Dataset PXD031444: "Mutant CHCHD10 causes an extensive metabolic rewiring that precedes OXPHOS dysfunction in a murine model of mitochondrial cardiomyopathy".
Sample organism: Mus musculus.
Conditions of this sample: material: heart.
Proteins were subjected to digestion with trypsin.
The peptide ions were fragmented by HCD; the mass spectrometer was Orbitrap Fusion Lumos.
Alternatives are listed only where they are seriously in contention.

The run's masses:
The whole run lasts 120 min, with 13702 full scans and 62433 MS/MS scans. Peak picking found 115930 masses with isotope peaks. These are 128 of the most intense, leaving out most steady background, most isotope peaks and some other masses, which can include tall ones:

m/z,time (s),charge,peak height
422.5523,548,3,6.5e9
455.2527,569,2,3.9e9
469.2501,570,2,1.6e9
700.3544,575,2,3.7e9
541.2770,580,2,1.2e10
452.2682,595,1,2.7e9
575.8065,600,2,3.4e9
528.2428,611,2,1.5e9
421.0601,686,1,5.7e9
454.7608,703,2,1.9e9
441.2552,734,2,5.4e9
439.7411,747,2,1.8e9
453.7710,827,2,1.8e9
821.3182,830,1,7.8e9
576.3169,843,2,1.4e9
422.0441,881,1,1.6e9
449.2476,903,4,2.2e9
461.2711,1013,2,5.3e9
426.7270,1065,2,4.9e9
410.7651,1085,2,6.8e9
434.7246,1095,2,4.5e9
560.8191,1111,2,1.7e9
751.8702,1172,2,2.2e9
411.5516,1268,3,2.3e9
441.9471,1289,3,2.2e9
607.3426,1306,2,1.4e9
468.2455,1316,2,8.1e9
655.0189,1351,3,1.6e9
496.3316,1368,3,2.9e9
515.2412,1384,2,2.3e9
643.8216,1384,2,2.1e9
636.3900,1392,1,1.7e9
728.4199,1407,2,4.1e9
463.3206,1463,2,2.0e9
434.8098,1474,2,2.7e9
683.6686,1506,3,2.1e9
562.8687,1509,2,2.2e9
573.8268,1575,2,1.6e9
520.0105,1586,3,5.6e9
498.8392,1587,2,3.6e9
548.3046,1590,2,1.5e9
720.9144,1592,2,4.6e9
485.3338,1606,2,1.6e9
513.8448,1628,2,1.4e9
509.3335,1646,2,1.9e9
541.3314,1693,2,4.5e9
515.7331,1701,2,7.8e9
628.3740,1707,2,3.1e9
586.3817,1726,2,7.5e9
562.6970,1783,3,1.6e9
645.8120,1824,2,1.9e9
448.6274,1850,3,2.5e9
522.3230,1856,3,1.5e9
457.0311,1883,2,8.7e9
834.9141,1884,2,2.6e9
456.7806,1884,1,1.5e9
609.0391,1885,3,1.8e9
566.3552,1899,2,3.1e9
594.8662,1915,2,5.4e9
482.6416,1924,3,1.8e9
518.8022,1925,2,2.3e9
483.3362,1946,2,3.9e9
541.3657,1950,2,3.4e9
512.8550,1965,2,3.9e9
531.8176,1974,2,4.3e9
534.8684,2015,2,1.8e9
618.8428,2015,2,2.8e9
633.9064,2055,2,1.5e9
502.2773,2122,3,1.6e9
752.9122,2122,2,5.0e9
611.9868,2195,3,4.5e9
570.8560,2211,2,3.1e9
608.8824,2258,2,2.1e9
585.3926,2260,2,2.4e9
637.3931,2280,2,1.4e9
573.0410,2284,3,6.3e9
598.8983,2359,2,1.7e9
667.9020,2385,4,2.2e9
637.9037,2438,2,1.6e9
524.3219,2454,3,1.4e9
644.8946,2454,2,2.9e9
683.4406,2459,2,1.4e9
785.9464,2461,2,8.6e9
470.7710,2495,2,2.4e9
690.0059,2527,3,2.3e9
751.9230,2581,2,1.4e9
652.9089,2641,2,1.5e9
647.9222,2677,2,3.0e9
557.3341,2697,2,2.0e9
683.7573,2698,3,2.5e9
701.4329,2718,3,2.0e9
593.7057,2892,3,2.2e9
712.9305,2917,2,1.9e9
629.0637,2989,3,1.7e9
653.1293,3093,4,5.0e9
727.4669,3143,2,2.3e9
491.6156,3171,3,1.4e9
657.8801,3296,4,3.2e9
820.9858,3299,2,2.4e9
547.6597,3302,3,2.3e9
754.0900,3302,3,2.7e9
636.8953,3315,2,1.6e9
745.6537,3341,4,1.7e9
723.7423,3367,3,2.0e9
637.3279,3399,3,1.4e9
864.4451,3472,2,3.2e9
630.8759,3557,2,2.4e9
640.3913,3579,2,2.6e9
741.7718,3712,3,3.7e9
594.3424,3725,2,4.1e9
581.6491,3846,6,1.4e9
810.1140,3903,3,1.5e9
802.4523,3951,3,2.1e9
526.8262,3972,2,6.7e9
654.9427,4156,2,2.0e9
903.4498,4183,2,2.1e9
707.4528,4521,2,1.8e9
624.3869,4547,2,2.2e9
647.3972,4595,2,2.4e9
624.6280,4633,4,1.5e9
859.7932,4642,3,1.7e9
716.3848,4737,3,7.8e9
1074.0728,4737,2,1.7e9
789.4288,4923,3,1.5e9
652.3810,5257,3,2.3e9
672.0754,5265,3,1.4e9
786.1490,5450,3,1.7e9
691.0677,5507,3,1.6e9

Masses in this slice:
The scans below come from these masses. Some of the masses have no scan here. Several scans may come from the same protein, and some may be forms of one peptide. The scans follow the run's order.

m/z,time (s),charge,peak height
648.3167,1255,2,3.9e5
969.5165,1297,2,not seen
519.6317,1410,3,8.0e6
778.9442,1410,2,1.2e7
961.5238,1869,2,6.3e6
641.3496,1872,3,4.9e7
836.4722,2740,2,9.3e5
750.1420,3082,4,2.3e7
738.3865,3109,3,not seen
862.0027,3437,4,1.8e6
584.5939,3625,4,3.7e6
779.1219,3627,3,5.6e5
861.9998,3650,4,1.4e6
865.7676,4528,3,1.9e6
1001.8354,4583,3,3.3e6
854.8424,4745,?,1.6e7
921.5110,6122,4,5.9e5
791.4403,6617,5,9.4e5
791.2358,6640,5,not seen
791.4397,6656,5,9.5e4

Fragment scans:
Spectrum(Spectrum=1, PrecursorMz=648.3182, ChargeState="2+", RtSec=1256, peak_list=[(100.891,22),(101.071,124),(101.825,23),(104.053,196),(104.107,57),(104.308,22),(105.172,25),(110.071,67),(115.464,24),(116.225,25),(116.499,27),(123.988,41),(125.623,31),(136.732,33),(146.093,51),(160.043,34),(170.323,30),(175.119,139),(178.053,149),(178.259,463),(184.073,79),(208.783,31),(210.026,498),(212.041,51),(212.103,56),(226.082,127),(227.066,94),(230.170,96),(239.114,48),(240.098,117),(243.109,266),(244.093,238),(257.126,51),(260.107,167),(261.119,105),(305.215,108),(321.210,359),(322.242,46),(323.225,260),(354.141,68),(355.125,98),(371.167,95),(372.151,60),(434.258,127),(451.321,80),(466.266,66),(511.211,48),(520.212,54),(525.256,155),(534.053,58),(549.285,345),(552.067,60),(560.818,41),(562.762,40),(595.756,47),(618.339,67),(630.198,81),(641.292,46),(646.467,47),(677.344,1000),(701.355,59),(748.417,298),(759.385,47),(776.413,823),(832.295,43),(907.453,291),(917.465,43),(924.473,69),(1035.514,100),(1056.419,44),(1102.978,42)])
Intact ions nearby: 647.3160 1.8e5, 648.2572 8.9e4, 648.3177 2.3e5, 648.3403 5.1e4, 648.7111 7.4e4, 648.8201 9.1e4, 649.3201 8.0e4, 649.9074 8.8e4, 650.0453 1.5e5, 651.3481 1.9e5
Peptide matches:
#1 [+304.2071]-EDQVMQQN (0.99)
From: Myosin-6 (Myh6, Q02566) (or a close relative)
Ions assigned:
677.344,b(3)+
776.413,b(4)+
549.285,b(2)+
748.417,a(4)+
907.453,b(5)+
243.109,y(2)-H2O+
244.093,y(2)-NH3+
104.053,immonium M
434.258,b(1)+
101.071,immonium Q
305.215,tag ion
261.119,y(2)+
1035.514,b(6)+
371.167,y(3)-H2O+
372.151,y(3)-NH3+
759.385,b(4)-NH3+

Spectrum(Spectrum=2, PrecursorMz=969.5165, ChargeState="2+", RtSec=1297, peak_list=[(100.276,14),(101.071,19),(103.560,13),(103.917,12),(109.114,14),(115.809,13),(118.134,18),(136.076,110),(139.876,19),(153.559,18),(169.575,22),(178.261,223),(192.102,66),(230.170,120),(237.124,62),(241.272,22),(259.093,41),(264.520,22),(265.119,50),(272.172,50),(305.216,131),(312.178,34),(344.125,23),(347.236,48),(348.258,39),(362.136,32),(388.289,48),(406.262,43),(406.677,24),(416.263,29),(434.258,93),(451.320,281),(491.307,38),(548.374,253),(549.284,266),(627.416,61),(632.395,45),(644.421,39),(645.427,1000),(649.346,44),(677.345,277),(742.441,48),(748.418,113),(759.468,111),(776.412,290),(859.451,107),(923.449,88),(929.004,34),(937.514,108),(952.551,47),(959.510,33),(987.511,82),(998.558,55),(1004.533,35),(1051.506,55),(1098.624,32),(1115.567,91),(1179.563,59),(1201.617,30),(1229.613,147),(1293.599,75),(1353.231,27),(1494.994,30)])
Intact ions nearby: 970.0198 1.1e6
Relative to scan 1, the neutral mass is about 642.40 Da heavier. The peaks in common include that scan's b(1)+, b(2)+, b(3)+ and b(4)+.
Peptide matches:
#1 [+304.2071]-EDQVM[+15.9949]QQNPPK[+304.2071] (0.99)
From: Myosin-6 (Myh6, Q02566) (or a close relative)
Ions assigned:
645.427,y(3)+
776.412,b(4)+
451.320,y(1)+
677.345,b(3)+
549.284,b(2)+
548.374,y(2)+
1229.613,b(8)-CH4SO+
305.216,tag ion
748.418,a(4)+
759.468,y(4)+
937.514,prec-CH4SO++
859.451,b(5)-CH4SO+
434.258,b(1)+
1115.567,b(7)-CH4SO+
923.449,b(5)+
987.511,b(6)-CH4SO+
1293.599,b(8)+
627.416,y(3)-H2O+
1179.563,b(7)+
998.558,y(6)-NH3+
1051.506,b(6)+
742.441,y(4)-NH3+
649.346,a(3)+
406.262,a(1)+
1098.624,y(7)-CH4SO+
101.071,immonium Q

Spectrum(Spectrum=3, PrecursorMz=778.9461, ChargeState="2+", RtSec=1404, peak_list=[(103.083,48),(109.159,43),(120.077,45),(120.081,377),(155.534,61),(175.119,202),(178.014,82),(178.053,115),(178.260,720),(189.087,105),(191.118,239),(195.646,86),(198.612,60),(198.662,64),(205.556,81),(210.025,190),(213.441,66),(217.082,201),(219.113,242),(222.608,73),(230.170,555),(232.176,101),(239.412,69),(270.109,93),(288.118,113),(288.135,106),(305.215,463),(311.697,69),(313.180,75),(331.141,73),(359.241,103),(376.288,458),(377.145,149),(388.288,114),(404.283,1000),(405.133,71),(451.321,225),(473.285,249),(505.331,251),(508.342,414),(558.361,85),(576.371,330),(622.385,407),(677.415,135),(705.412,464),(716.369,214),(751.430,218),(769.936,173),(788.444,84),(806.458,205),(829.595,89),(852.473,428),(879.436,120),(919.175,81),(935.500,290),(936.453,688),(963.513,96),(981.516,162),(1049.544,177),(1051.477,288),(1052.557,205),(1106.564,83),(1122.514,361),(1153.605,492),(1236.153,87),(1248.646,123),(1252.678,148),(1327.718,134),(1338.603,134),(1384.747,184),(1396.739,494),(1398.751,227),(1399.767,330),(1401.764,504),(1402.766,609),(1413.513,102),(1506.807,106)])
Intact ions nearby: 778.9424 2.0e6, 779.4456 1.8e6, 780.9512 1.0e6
Peptide matches:
#1 [+304.2071]-VTAETENGK[+304.2071] (0.99)
From: Myosin-6 (Myh6, Q02566) (or a close relative)
Ions assigned:
404.283,b(1)+
1153.605,y(8)+
705.412,b(4)+
305.215,tag ion
376.288,a(1)+
852.473,y(5)+
508.342,y(2)+
622.385,y(3)+
576.371,b(3)+
935.500,b(6)+
505.331,b(2)+
451.321,y(1)+
751.430,y(4)+
1052.557,y(7)+
806.458,b(5)+
1049.544,b(7)+
769.936,prec-H2O++
981.516,y(6)+
677.415,a(4)+
963.513,y(6)-H2O+
558.361,b(3)-H2O+
788.444,b(5)-H2O+
1106.564,b(8)+

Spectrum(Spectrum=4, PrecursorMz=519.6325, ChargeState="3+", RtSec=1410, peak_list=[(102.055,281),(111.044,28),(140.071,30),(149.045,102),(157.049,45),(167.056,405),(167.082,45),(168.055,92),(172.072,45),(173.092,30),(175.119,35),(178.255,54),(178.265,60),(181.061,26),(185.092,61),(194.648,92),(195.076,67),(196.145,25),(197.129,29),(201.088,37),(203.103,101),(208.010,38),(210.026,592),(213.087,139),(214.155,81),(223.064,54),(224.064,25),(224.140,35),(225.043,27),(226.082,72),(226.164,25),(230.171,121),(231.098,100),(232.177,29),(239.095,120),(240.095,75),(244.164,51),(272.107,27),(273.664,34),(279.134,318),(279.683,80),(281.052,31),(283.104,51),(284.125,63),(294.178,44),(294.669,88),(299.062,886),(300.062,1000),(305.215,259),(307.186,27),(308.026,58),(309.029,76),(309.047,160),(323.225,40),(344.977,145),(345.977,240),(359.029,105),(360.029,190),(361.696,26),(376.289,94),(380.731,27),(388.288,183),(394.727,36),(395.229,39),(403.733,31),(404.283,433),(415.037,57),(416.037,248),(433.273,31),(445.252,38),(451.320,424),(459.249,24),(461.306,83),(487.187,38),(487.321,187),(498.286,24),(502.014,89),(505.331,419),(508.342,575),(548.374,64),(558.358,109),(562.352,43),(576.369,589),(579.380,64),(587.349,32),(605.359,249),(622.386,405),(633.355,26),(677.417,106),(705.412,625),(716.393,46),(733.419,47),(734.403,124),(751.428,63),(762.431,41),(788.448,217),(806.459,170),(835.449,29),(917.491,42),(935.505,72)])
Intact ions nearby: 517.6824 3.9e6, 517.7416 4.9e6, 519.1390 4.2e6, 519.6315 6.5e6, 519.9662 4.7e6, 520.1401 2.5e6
The same neutral mass as scan 3, in a different charge state and at about the same time. The peaks in common include that scan's b(3)+, b(4)+, b(5)+, b(6)+, y(1)+, y(2)+, y(3)+ and y(4)+.
Peptide matches:
#1 [+304.2071]-VTAETENGK[+304.2071] (0.99)
From: Myosin-6 (Myh6, Q02566) (or a close relative)
Ions assigned:
705.412,b(4)+
576.369,b(3)+
508.342,y(2)+
404.283,b(1)+
451.320,y(1)+
505.331,b(2)+
622.386,y(3)+
102.055,immonium E
305.215,tag ion
605.359,y(3)-NH3+
788.448,b(5)-H2O+
487.321,b(2)-H2O+
806.459,b(5)+
734.403,y(4)-NH3+
558.358,b(3)-H2O+
677.417,a(4)+
376.289,a(1)+
935.505,b(6)+
548.374,a(3)+
751.428,y(4)+
733.419,y(4)-H2O+
917.491,b(6)-H2O+
835.449,y(5)-NH3+
226.164,y(1)++

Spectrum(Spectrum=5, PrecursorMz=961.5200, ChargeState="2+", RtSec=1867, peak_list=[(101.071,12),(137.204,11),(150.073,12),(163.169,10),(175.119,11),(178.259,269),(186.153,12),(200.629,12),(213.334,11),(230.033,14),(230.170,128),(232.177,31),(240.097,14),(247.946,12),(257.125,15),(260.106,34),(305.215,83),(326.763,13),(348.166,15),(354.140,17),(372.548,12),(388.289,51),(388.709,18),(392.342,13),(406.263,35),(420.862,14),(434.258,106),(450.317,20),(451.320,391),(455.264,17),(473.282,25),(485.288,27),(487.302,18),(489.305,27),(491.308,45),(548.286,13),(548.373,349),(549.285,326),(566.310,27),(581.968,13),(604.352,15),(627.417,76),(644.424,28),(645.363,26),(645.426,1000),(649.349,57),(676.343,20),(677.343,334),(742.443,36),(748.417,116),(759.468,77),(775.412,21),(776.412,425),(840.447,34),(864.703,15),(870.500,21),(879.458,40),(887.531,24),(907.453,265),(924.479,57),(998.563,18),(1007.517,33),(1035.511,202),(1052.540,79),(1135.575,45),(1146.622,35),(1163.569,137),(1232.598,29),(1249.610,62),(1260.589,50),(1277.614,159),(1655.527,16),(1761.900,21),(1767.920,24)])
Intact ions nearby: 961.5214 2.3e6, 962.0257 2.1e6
Relative to scan 2, the neutral mass is about 15.99 Da lighter. The peaks in common include scan 2's b(1)+, b(2)+, b(3)+, b(4)+, y(1)+, y(2)+, y(3)+ and y(4)+. Shifted by that mass: that scan's b(5)+ to 907.453, b(6)+ to 1035.511, b(7)+ to 1163.569, b(8)+ to 1277.614.
Peptide matches:
#1 [+304.2071]-EDQVMQQNPPK[+304.2071] (0.99)
From: Myosin-6 (Myh6, Q02566) (or a close relative)
Ions assigned:
645.426,y(3)+
776.412,b(4)+
451.320,y(1)+
548.373,y(2)+
677.343,b(3)+
549.285,b(2)+
907.453,b(5)+
1035.511,b(6)+
1277.614,b(8)+
1163.569,b(7)+
748.417,a(4)+
434.258,b(1)+
305.215,tag ion
759.468,y(4)+
627.417,y(3)-H2O+
1249.610,a(8)+
649.349,a(3)+
1260.589,b(8)-NH3+
1135.575,a(7)+
879.458,a(5)+
742.443,y(4)-NH3+
406.263,a(1)+
1146.622,y(7)+
260.106,internal-MQ
1007.517,a(6)+
887.531,y(5)+
870.500,y(5)-NH3+
998.563,y(6)-NH3+
257.125,internal-QQ
101.071,immonium Q

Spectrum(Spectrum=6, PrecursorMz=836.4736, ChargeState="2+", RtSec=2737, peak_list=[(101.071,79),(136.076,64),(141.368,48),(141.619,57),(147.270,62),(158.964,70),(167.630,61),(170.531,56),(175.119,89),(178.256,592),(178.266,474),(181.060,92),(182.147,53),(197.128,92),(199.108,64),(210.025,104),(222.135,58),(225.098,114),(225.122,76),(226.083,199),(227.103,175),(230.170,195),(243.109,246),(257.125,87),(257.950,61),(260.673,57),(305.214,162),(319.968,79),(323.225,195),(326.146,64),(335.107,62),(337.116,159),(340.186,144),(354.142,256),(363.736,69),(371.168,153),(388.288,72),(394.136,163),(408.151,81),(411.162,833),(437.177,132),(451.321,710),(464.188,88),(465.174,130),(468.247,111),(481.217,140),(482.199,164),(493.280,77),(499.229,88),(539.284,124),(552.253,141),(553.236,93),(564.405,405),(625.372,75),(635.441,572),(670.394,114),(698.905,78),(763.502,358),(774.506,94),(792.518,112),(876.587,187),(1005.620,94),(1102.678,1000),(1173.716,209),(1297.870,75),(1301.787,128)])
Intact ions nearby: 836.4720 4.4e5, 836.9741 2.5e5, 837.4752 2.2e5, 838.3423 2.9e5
Peptide matches:
#1 QNQGAAPEIQALK[+304.2071] (0.99)
From: Protein Hook homolog 3 (Hook3, Q8BUK6)
Ions assigned:
1102.678,y(7)+
411.162,b(4)-NH3+
451.321,y(1)+
635.441,y(3)+
564.405,y(2)+
763.502,y(4)+
354.142,b(3)-NH3+
243.109,b(2)+
1173.716,y(8)+
226.083,b(2)-NH3+
876.587,y(5)+
227.103,internal-PE
482.199,b(5)-NH3+
305.214,tag ion
371.168,b(3)+
340.186,internal-PEI
552.253,b(6)-H2O+
481.217,b(5)-H2O+
1301.787,y(10)+
539.284,internal-PEIQA
225.098,b(2)-H2O+
468.247,internal-PEIQ
1005.620,y(6)+
553.236,b(6)-NH3+
499.229,b(5)+
257.125,internal-QGA
101.071,a(1)+
199.108,internal-PE-CO

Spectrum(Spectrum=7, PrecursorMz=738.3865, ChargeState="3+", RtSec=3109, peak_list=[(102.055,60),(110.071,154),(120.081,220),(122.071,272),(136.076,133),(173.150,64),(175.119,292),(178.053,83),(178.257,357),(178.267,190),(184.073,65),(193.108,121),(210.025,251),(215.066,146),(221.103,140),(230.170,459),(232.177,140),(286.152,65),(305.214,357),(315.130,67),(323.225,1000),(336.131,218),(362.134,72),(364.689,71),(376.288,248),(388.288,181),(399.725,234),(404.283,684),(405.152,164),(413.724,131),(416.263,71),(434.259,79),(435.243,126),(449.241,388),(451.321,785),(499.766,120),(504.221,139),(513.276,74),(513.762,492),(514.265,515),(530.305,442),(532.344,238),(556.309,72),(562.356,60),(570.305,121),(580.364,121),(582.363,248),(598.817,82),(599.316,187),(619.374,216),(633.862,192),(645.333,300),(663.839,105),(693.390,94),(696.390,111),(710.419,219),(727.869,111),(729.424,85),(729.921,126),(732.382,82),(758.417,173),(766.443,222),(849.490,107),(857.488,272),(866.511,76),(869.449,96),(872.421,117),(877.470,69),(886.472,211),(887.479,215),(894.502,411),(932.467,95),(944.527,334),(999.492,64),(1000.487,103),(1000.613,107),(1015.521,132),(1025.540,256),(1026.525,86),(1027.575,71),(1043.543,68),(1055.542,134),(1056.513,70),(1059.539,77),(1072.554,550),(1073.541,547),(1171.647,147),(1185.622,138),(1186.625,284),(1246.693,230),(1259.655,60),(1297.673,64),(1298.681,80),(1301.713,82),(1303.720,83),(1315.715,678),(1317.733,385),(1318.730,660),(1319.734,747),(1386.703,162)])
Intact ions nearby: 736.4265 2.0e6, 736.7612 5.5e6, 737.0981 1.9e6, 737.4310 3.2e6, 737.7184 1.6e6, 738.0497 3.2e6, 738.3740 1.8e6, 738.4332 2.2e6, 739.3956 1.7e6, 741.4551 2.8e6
Peptide matches:
#1 [+304.2071]-HADTVAELGEQIDNLQR (0.90)
From: a variant or close relative of Myosin-6 (Myh6, Q02566)
Ions assigned:
530.305,y(4)+
305.214,tag ion
645.333,y(5)+
175.119,y(1)+
887.479,y(7)+ 13C
886.472,y(7)+
758.417,y(6)+
110.071,immonium H
1185.622,y(10)+
1015.521,y(8)+
869.449,y(7)-NH3+
732.382,prec-H2O+++
513.276,y(4)-NH3+
416.263,y(3)+
286.152,y(2)-NH3+
102.055,immonium E
Probable co-eluting peptide: [+304.2071]-VQSFQMK[+304.2071], 2+, precursor 738.43. Ions: y(1)+ 451.321, b(2)+ 532.344, y(2)+ 582.363, b(3)+ 619.374, y(3)+ 710.419, b(4)+ 766.443, y(4)+ 857.488, b(5)+ 894.502, y(5)+ 944.527, b(6)+ 1025.540

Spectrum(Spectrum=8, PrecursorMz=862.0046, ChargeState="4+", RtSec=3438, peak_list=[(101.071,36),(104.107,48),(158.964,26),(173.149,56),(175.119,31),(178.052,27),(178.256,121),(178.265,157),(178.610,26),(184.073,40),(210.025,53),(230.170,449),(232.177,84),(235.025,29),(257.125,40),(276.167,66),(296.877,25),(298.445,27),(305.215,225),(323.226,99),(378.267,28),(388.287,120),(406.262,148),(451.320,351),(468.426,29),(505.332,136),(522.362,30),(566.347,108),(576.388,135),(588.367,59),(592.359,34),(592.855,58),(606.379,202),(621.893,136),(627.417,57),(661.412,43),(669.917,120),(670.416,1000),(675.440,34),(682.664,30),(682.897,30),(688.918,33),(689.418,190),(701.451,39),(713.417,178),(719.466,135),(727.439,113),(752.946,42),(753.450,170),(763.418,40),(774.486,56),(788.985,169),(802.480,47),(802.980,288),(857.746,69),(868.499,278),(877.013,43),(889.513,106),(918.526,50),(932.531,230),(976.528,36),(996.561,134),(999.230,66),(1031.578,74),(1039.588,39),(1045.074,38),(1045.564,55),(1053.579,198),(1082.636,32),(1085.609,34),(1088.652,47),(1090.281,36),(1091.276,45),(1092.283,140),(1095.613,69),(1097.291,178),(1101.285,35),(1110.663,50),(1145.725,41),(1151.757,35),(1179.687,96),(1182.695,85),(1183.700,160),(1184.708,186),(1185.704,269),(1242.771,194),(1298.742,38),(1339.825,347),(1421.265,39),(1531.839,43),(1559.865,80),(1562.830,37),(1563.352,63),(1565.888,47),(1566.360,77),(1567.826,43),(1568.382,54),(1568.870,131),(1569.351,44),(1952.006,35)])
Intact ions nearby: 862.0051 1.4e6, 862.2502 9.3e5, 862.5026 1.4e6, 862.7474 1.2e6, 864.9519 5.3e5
Peptide matches:
#1 [+304.2071]-TVTIK[+304.2071]ED[-18.0106]QVMQQNPPK[+304.2071]FDK[+304.2071] (0.50)
#2 [+304.2071]-TVTIK[+304.2071]E[-18.0106]DQVMQQNPPK[+304.2071]FDK[+304.2071] (0.40)
From: Myosin-6 (Myh6, Q02566)
Ions assigned, taking the likeliest candidate:
670.416,y(6)++
451.320,y(1)+
1339.825,y(6)+
802.980,b(9)++
868.499,b(10)++
932.531,b(11)++
305.215,tag ion
606.379,b(3)+
1053.579,b(13)++
1242.771,y(5)+
689.418,b(7)++
713.417,y(3)+
753.450,b(8)++
406.262,b(1)+
621.893,y(5)++
505.332,b(2)+
576.388,b(5)++
719.466,b(4)+
996.561,b(12)++
727.439,y(7)++
566.347,y(2)+
889.513,internal-PPK[+304.2071]FD
857.746,prec-NH3++++
588.367,b(3)-H2O+
627.417,internal-PPK[+304.2071]
774.486,internal-PPK[+304.2071]F
661.412,y(6)-H2O++
1145.725,y(4)+
257.125,internal-QQ
701.451,b(4)-H2O+
1045.074,b(13)-NH3++
101.071,immonium Q
1151.757,b(5)+
675.440,internal-IK[+304.2071]E
378.267,a(1)+

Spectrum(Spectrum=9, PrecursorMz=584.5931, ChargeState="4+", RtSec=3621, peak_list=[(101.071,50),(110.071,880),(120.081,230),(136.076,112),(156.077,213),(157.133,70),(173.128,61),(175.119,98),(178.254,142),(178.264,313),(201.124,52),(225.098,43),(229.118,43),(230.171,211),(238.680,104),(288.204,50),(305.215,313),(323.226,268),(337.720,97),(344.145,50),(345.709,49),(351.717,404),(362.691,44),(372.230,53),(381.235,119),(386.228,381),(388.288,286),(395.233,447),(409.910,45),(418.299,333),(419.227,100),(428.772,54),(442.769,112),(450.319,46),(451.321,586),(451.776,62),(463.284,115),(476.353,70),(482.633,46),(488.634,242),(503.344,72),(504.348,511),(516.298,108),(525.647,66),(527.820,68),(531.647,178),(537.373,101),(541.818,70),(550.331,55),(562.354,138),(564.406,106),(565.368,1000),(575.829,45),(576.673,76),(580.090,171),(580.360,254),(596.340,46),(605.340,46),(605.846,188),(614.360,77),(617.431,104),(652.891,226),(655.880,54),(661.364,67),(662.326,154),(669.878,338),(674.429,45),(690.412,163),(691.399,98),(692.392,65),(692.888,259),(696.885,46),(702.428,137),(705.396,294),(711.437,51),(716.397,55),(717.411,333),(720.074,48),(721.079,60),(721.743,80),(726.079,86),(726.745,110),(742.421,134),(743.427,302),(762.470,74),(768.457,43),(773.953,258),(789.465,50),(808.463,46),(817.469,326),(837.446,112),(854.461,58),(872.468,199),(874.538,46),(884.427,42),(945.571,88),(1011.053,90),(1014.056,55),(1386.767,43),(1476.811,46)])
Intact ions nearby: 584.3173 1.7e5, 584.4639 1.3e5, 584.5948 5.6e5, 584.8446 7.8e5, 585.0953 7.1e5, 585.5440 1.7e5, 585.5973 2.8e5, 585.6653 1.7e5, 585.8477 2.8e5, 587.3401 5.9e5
Peptide matches:
#1 [+304.2071]-LFHSLEK[+304.2071]EYEK[+304.2071] (0.99)
From: Protein Hook homolog 3 (Hook3, Q8BUK6)
Ions assigned:
565.368,b(2)+
110.071,immonium H
451.321,y(1)+
395.233,b(4)++
351.717,b(3)++
386.228,b(4)-H2O++
418.299,b(1)+
717.411,y(6)++
817.469,y(8)++
305.215,tag ion
743.427,y(3)+
773.953,y(7)++
580.360,y(2)+
488.634,b(7)+++
120.081,immonium F
652.891,y(5)++
872.468,y(4)+
531.647,b(8)+++
580.090,prec-H2O++++
562.354,y(2)-H2O+
702.428,b(3)+
136.076,immonium Y
442.769,b(5)-H2O++
516.298,b(6)++
537.373,a(2)+
691.399,internal-EK[+304.2071]E
762.470,internal-SLEK[+304.2071]
451.776,b(5)++
173.128,internal-SL-CO
854.461,y(4)-H2O+
201.124,internal-SL
789.465,b(4)+
808.463,y(8)-H2O++
674.429,a(3)+
225.098,internal-HS

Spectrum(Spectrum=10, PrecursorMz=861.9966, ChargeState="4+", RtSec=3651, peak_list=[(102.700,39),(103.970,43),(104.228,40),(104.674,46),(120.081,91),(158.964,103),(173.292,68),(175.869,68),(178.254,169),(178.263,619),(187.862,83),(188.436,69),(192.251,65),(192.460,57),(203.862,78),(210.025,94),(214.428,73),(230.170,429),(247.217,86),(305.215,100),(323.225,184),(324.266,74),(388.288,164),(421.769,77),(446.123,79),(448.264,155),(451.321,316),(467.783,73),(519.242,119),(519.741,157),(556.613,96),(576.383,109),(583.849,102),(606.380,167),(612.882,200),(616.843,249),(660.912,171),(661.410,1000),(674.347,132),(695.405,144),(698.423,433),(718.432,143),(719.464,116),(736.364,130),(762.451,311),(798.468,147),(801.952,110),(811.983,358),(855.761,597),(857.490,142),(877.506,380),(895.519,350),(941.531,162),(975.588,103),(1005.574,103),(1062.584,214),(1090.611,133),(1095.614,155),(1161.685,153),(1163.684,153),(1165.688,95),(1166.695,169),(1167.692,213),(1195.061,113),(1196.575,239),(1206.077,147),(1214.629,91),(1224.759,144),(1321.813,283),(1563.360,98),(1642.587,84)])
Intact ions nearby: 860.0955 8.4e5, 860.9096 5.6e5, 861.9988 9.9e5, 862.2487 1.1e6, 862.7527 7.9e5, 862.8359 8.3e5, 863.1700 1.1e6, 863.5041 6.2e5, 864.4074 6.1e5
Peptide matches:
#1 [+304.2071]-TVTIK[+304.2071]EDQVMQQNPPK[+304.2071]FD[-18.0106]K[+304.2071] (0.90)
From: Myosin-6 (Myh6, Q02566)
Ions assigned:
661.410,y(6)++
698.423,b(7)++
877.506,b(10)++
811.983,b(9)++
451.321,y(1)+
762.451,b(8)++
1321.813,y(6)+
1062.584,b(13)++
612.882,y(5)++
606.380,b(3)+
941.531,b(11)++
1224.759,y(5)+
695.405,y(3)+
718.432,y(7)++
857.490,prec-H2O++++
719.464,b(4)+
576.383,b(5)++
305.215,tag ion
120.081,immonium F

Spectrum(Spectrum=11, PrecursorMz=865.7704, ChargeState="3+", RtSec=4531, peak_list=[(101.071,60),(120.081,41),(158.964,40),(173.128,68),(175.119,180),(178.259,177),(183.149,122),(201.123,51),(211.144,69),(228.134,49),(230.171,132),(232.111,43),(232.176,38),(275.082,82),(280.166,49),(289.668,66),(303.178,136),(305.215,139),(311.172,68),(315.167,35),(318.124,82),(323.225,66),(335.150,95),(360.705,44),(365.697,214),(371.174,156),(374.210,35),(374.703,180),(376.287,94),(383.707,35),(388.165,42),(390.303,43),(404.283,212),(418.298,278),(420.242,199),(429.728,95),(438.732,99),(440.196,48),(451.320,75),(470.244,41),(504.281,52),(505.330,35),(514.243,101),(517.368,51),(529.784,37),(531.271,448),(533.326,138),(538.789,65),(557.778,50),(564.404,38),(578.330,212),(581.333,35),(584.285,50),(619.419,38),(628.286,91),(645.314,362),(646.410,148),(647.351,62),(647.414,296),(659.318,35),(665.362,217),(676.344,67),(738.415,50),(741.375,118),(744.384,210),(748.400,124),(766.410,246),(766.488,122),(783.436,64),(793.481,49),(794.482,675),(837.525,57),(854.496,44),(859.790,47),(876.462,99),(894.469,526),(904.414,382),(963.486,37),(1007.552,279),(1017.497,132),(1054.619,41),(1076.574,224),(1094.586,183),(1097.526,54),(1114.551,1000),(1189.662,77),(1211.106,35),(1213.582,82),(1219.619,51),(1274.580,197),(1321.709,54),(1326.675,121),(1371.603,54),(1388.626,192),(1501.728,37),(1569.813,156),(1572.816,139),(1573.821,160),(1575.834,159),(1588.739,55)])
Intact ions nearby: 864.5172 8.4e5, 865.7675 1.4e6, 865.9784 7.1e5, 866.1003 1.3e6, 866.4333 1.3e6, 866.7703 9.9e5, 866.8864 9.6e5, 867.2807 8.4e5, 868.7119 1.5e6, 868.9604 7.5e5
Peptide matches:
#1 [+304.2071]-LC[+57.0215]STQLSLNC[+57.0215]PLC[+57.0215]VNPVC[+57.0215]R (0.99)
From: Ferrochelatase, mitochondrial (Fech, P22315)
Ions assigned:
1114.551,y(9)+
894.469,b(5)+
531.271,y(4)+
904.414,y(7)+
645.314,y(5)+
1007.552,b(6)+
418.298,b(1)+
766.410,b(4)+
1076.574,b(7)-H2O+
665.362,b(3)+
578.330,b(2)+
744.384,y(6)+
1274.580,y(10)+
1388.626,y(11)+
1094.586,b(7)+
175.119,y(1)+
371.174,internal-C[+57.0215]PL
305.215,tag ion
1017.497,y(8)+
748.400,b(4)-H2O+
183.149,internal-PL-CO
514.243,y(4)-NH3+
876.462,b(5)-H2O+
335.150,y(2)+
628.286,y(5)-NH3+
275.082,internal-NC[+57.0215]
318.124,y(2)-NH3+
1189.662,b(8)-H2O+
211.144,internal-PL
311.172,internal-VNP
173.128,internal-LS-CO
647.351,b(3)-H2O+
101.071,immonium Q
1588.739,y(13)+
1321.709,b(9)+
1371.603,y(11)-NH3+
1097.526,y(9)-NH3+
201.123,internal-LS
557.778,y(9)++
738.415,a(4)+
584.285,internal-PLC[+57.0215]VN
228.134,internal-LN
390.303,a(1)+
388.165,internal-LNC[+57.0215]
470.244,internal-PLC[+57.0215]V
315.167,internal-SLN

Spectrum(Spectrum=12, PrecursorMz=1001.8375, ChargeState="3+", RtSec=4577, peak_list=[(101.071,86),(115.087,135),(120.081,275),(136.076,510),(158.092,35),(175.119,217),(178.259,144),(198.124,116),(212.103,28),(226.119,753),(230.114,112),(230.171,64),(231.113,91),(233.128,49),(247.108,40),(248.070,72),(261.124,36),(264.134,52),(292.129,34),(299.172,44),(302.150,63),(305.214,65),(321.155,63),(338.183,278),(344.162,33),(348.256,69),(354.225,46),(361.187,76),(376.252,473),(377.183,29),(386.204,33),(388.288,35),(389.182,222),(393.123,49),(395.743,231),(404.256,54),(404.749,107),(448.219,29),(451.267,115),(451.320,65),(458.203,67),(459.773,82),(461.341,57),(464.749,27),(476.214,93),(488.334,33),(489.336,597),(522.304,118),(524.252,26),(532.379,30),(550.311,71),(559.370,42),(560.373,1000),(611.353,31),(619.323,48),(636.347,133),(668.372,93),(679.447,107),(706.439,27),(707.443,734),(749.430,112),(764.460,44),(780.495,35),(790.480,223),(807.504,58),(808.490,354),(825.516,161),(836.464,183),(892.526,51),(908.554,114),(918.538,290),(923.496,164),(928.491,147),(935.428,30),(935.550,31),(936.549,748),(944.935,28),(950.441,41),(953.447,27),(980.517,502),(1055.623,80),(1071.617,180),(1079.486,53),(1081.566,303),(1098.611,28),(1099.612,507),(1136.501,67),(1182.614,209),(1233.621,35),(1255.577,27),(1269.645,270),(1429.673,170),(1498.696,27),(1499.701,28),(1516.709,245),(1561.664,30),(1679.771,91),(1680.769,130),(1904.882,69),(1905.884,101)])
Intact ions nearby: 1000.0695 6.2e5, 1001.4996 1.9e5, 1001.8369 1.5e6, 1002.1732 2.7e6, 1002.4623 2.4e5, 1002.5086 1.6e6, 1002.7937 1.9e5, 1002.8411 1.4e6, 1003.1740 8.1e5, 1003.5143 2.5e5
Peptide matches:
#1 [+304.2071]-AIAFTQYPQYSC[+57.0215]STTGSSLNAIYR (0.99)
From: Ferrochelatase, mitochondrial (Fech, P22315)
Ions assigned:
560.373,b(3)+
226.119,internal-PQ
936.549,b(6)+
707.443,b(4)+
489.336,b(2)+
136.076,immonium Y
1099.612,b(7)+
980.517,y(9)+
376.252,b(1)+
808.490,b(5)+
1081.566,y(10)+
918.538,b(6)-H2O+
338.183,y(2)+
120.081,immonium F
1269.645,y(12)+
1516.709,y(14)+
790.480,b(5)-H2O+
389.182,internal-QYP
175.119,y(1)+
1182.614,y(11)+
836.464,y(7)+
1071.617,a(7)+
1429.673,y(13)+
923.496,y(8)+
636.347,y(5)+
1680.769,y(15)+ 13C
522.304,y(4)+
198.124,internal-PQ-CO
451.267,y(3)+
908.554,a(6)+
749.430,y(6)+
230.114,internal-TQ
679.447,a(4)+
1905.884,y(17)+ 13C
476.214,internal-PQYS
1679.771,y(15)+
101.071,immonium Q
248.070,internal-SC[+57.0215]
348.256,a(1)+
1904.882,y(17)+
305.214,tag ion
321.155,y(2)-NH3+
461.341,a(2)+
264.134,internal-QY-CO
233.128,internal-YP-CO
619.323,y(5)-NH3+
299.172,internal-LNA
261.124,internal-YP
780.495,a(5)+
158.092,y(1)-NH3+
292.129,internal-QY
386.204,internal-SLNA
532.379,a(3)+
377.183,internal-FTQ
448.219,internal-AFTQ
212.103,internal-TQ-H2O
1499.701,y(14)-H2O+ 13C
1498.696,y(14)-H2O+

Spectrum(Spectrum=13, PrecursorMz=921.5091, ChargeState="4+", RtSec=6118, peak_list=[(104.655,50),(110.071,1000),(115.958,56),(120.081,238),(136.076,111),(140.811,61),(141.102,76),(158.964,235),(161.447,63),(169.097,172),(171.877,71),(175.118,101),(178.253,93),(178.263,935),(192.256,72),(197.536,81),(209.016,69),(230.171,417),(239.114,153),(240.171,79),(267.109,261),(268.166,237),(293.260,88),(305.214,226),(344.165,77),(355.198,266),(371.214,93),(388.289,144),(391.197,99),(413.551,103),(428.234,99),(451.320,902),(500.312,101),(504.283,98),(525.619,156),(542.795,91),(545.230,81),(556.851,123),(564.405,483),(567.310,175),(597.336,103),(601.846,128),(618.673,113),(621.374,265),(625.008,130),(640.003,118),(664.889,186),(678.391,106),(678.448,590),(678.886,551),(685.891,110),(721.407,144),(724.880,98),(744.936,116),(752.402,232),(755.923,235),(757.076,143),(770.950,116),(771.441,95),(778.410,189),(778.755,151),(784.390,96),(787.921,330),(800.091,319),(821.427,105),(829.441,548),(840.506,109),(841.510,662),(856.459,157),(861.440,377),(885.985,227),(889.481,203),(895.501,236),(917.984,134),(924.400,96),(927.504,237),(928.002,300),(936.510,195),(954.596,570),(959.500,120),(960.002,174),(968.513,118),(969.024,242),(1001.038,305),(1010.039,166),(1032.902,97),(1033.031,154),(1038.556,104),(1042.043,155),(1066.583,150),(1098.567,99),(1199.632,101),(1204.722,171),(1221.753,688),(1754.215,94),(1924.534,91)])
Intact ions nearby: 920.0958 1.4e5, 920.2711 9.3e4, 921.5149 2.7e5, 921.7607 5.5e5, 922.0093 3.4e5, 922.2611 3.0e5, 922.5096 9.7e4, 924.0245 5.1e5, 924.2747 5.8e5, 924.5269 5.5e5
Peptide matches:
#1 [+304.2071]-FDK[+304.2071]IEDM[+15.9949]AM[+15.9949]LTFLHEPAVLYNLK[+304.2071] (0.99)
From: Myosin-6 (Myh6, Q02566) (or a close relative)
Ions assigned:
110.071,immonium H
451.320,y(1)+
1221.753,y(8)+
841.510,y(4)+
678.448,y(3)+
954.596,y(5)+
678.886,b(6)++
564.405,y(2)+
861.440,b(9)++
787.921,b(8)++
621.374,b(5)++
267.109,internal-HE
120.081,immonium F
268.166,internal-PAV
752.402,b(7)++
305.214,tag ion
778.410,b(14)+++
567.310,b(2)+
960.002,b(11)-NH3++
169.097,internal-PA
1204.722,y(8)-NH3+
1042.043,b(12)++
1033.031,b(12)-H2O++
239.114,internal-HE-CO
917.984,b(10)++
556.851,b(4)++
959.500,b(11)-H2O++
968.513,b(11)++
136.076,immonium Y
821.427,b(15)+++
500.312,b(3)++
391.197,internal-LYN
504.283,internal-LYNL
141.102,internal-PA-CO

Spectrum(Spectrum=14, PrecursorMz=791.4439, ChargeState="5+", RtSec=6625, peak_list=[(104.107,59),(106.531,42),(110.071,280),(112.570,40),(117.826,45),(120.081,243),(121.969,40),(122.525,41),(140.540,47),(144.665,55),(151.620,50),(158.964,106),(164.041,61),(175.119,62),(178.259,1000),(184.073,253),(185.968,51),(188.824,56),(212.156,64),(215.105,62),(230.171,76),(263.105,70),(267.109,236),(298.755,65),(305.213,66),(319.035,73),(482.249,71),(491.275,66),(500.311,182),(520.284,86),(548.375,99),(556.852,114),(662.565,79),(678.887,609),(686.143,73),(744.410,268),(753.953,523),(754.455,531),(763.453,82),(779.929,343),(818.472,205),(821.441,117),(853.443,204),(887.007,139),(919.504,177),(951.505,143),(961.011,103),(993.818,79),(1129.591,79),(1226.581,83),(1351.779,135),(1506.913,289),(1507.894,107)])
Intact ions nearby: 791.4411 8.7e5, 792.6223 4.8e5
Peptide matches:
#1 [+304.2071]-FDK[+304.2071]IEDMAM[+15.9949]LTFLHEPAVLYNLK[+304.2071]ER via the M+1 peak (0.90)
From: Myosin-6 (Myh6, Q02566) (or a close relative)
Ions assigned:
678.887,b(6)++
754.455,y(10)++ 13C
753.953,y(10)++
779.929,b(8)++
1506.913,y(10)+
110.071,immonium H
744.410,b(7)++
120.081,immonium F
267.109,internal-HE
818.472,y(11)++
853.443,b(9)++
500.311,b(3)++
951.505,b(11)-H2O++
887.007,y(12)++
556.852,b(4)++
305.213,tag ion
175.119,y(1)+

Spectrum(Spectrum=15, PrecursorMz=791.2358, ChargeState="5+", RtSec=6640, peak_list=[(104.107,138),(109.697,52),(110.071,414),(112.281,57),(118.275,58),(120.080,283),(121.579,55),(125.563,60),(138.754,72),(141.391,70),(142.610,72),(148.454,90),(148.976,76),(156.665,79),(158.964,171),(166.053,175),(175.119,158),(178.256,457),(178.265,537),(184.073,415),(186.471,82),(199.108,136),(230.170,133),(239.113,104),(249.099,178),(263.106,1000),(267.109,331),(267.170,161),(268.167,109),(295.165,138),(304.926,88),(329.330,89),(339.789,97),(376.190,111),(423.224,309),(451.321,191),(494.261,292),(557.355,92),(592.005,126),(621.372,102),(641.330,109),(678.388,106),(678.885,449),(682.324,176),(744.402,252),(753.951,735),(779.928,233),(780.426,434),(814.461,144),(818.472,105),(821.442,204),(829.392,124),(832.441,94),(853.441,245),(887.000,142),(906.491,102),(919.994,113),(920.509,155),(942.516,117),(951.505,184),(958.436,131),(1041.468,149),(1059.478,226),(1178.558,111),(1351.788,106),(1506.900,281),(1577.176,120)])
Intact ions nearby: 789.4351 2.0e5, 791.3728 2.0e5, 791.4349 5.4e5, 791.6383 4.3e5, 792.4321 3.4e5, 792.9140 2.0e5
Peptide matches:
#1 [+304.2071]-FDK[+304.2071]IEDMAM[+15.9949]LTFLHEPAVLYNLK[+304.2071]ER (0.90)
From: Myosin-6 (Myh6, Q02566) (or a close relative)
Ions assigned:
753.951,y(10)++
678.885,b(6)++
780.426,b(8)++ 13C
110.071,immonium H
120.080,immonium F
1506.900,y(10)+
744.402,b(7)++
853.441,b(9)++
779.928,b(8)++
951.505,b(11)-H2O++
175.119,y(1)+
887.000,y(12)++
268.167,internal-PAV
678.388,y(14)+++
818.472,y(11)++
621.372,b(5)++

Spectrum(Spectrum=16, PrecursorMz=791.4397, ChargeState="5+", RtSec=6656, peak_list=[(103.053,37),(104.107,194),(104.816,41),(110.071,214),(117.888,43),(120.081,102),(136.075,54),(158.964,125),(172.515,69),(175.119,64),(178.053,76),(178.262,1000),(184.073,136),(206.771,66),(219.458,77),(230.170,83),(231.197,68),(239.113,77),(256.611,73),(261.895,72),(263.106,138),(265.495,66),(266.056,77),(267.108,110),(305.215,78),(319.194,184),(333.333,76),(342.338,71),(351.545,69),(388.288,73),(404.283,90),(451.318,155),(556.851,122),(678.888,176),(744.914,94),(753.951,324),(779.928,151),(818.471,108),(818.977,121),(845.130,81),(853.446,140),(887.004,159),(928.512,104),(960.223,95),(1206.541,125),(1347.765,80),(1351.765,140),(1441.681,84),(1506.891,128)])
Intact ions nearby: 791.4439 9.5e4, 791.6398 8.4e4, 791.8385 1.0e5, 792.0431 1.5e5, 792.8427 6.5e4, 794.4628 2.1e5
Peptide matches:
#1 [+304.2071]-FDK[+304.2071]IEDMAM[+15.9949]LTFLHEPAVLYNLK[+304.2071]ER via the M+1 peak (0.80)
#2 [+304.2071]-FDK[+304.2071]IEDM[+15.9949]AMLTFLHEPAVLYNLK[+304.2071]ER via the M+1 peak (0.10)
From: Myosin-6 (Myh6, Q02566) (or a close relative)
Ions assigned, taking the likeliest candidate:
753.951,y(10)++
110.071,immonium H
678.888,b(6)++
887.004,y(12)++
779.928,b(8)++
853.446,b(9)++
1506.891,y(10)+
556.851,b(4)++
818.977,y(11)++ 13C
818.471,y(11)++
120.081,immonium F
305.215,tag ion
175.119,y(1)+
136.075,immonium Y

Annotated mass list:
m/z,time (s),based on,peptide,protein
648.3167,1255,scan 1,[+304.2071]-EDQVMQQN,Myh6 (or a close relative)
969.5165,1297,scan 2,[+304.2071]-EDQVM[+15.9949]QQNPPK[+304.2071],Myh6 (or a close relative)
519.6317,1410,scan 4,[+304.2071]-VTAETENGK[+304.2071],Myh6 (or a close relative)
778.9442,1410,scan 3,[+304.2071]-VTAETENGK[+304.2071],Myh6 (or a close relative)
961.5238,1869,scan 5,[+304.2071]-EDQVMQQNPPK[+304.2071],Myh6 (or a close relative)
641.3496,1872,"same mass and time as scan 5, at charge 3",[+304.2071]-EDQVMQQNPPK[+304.2071],Myh6 (or a close relative)
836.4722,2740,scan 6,QNQGAAPEIQALK[+304.2071],Hook3
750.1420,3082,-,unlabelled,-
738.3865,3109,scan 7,[+304.2071]-HADTVAELGEQIDNLQR,a variant or close relative of Myh6
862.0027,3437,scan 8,[+304.2071]-TVTIK[+304.2071]ED[-18.0106]QVMQQNPPK[+304.2071]FDK[+304.2071] (site uncertain),Myh6
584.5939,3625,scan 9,[+304.2071]-LFHSLEK[+304.2071]EYEK[+304.2071],Hook3
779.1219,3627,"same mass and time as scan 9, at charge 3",[+304.2071]-LFHSLEK[+304.2071]EYEK[+304.2071],Hook3
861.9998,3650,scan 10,[+304.2071]-TVTIK[+304.2071]EDQVMQQNPPK[+304.2071]FD[-18.0106]K[+304.2071],Myh6
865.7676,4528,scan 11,[+304.2071]-LC[+57.0215]STQLSLNC[+57.0215]PLC[+57.0215]VNPVC[+57.0215]R,Fech
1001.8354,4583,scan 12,[+304.2071]-AIAFTQYPQYSC[+57.0215]STTGSSLNAIYR,Fech
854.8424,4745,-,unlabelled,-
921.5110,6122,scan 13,[+304.2071]-FDK[+304.2071]IEDM[+15.9949]AM[+15.9949]LTFLHEPAVLYNLK[+304.2071],Myh6 (or a close relative)
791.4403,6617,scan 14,[+304.2071]-FDK[+304.2071]IEDMAM[+15.9949]LTFLHEPAVLYNLK[+304.2071]ER via the M+1 peak,Myh6 (or a close relative)
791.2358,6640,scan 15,[+304.2071]-FDK[+304.2071]IEDMAM[+15.9949]LTFLHEPAVLYNLK[+304.2071]ER,Myh6 (or a close relative)
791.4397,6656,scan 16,[+304.2071]-FDK[+304.2071]IEDMAM[+15.9949]LTFLHEPAVLYNLK[+304.2071]ER via the M+1 peak (site uncertain),Myh6 (or a close relative)

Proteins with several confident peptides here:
- Scans 1, 2, 3, 4, 5, 7, 8, 10, 13, 14, 15 and 16: 7 peptides of Myosin-6 (Myh6, Q02566) or of its close relatives.
- Scans 6 and 9: 2 peptides of Protein Hook homolog 3 (Hook3, Q8BUK6). These scans cover residues 622-634 and 643-653 of its 718 residues.
- Scans 11 and 12: 2 peptides of Ferrochelatase, mitochondrial (Fech, P22315). These scans cover residues 184-207 and 393-411 of its 422 residues.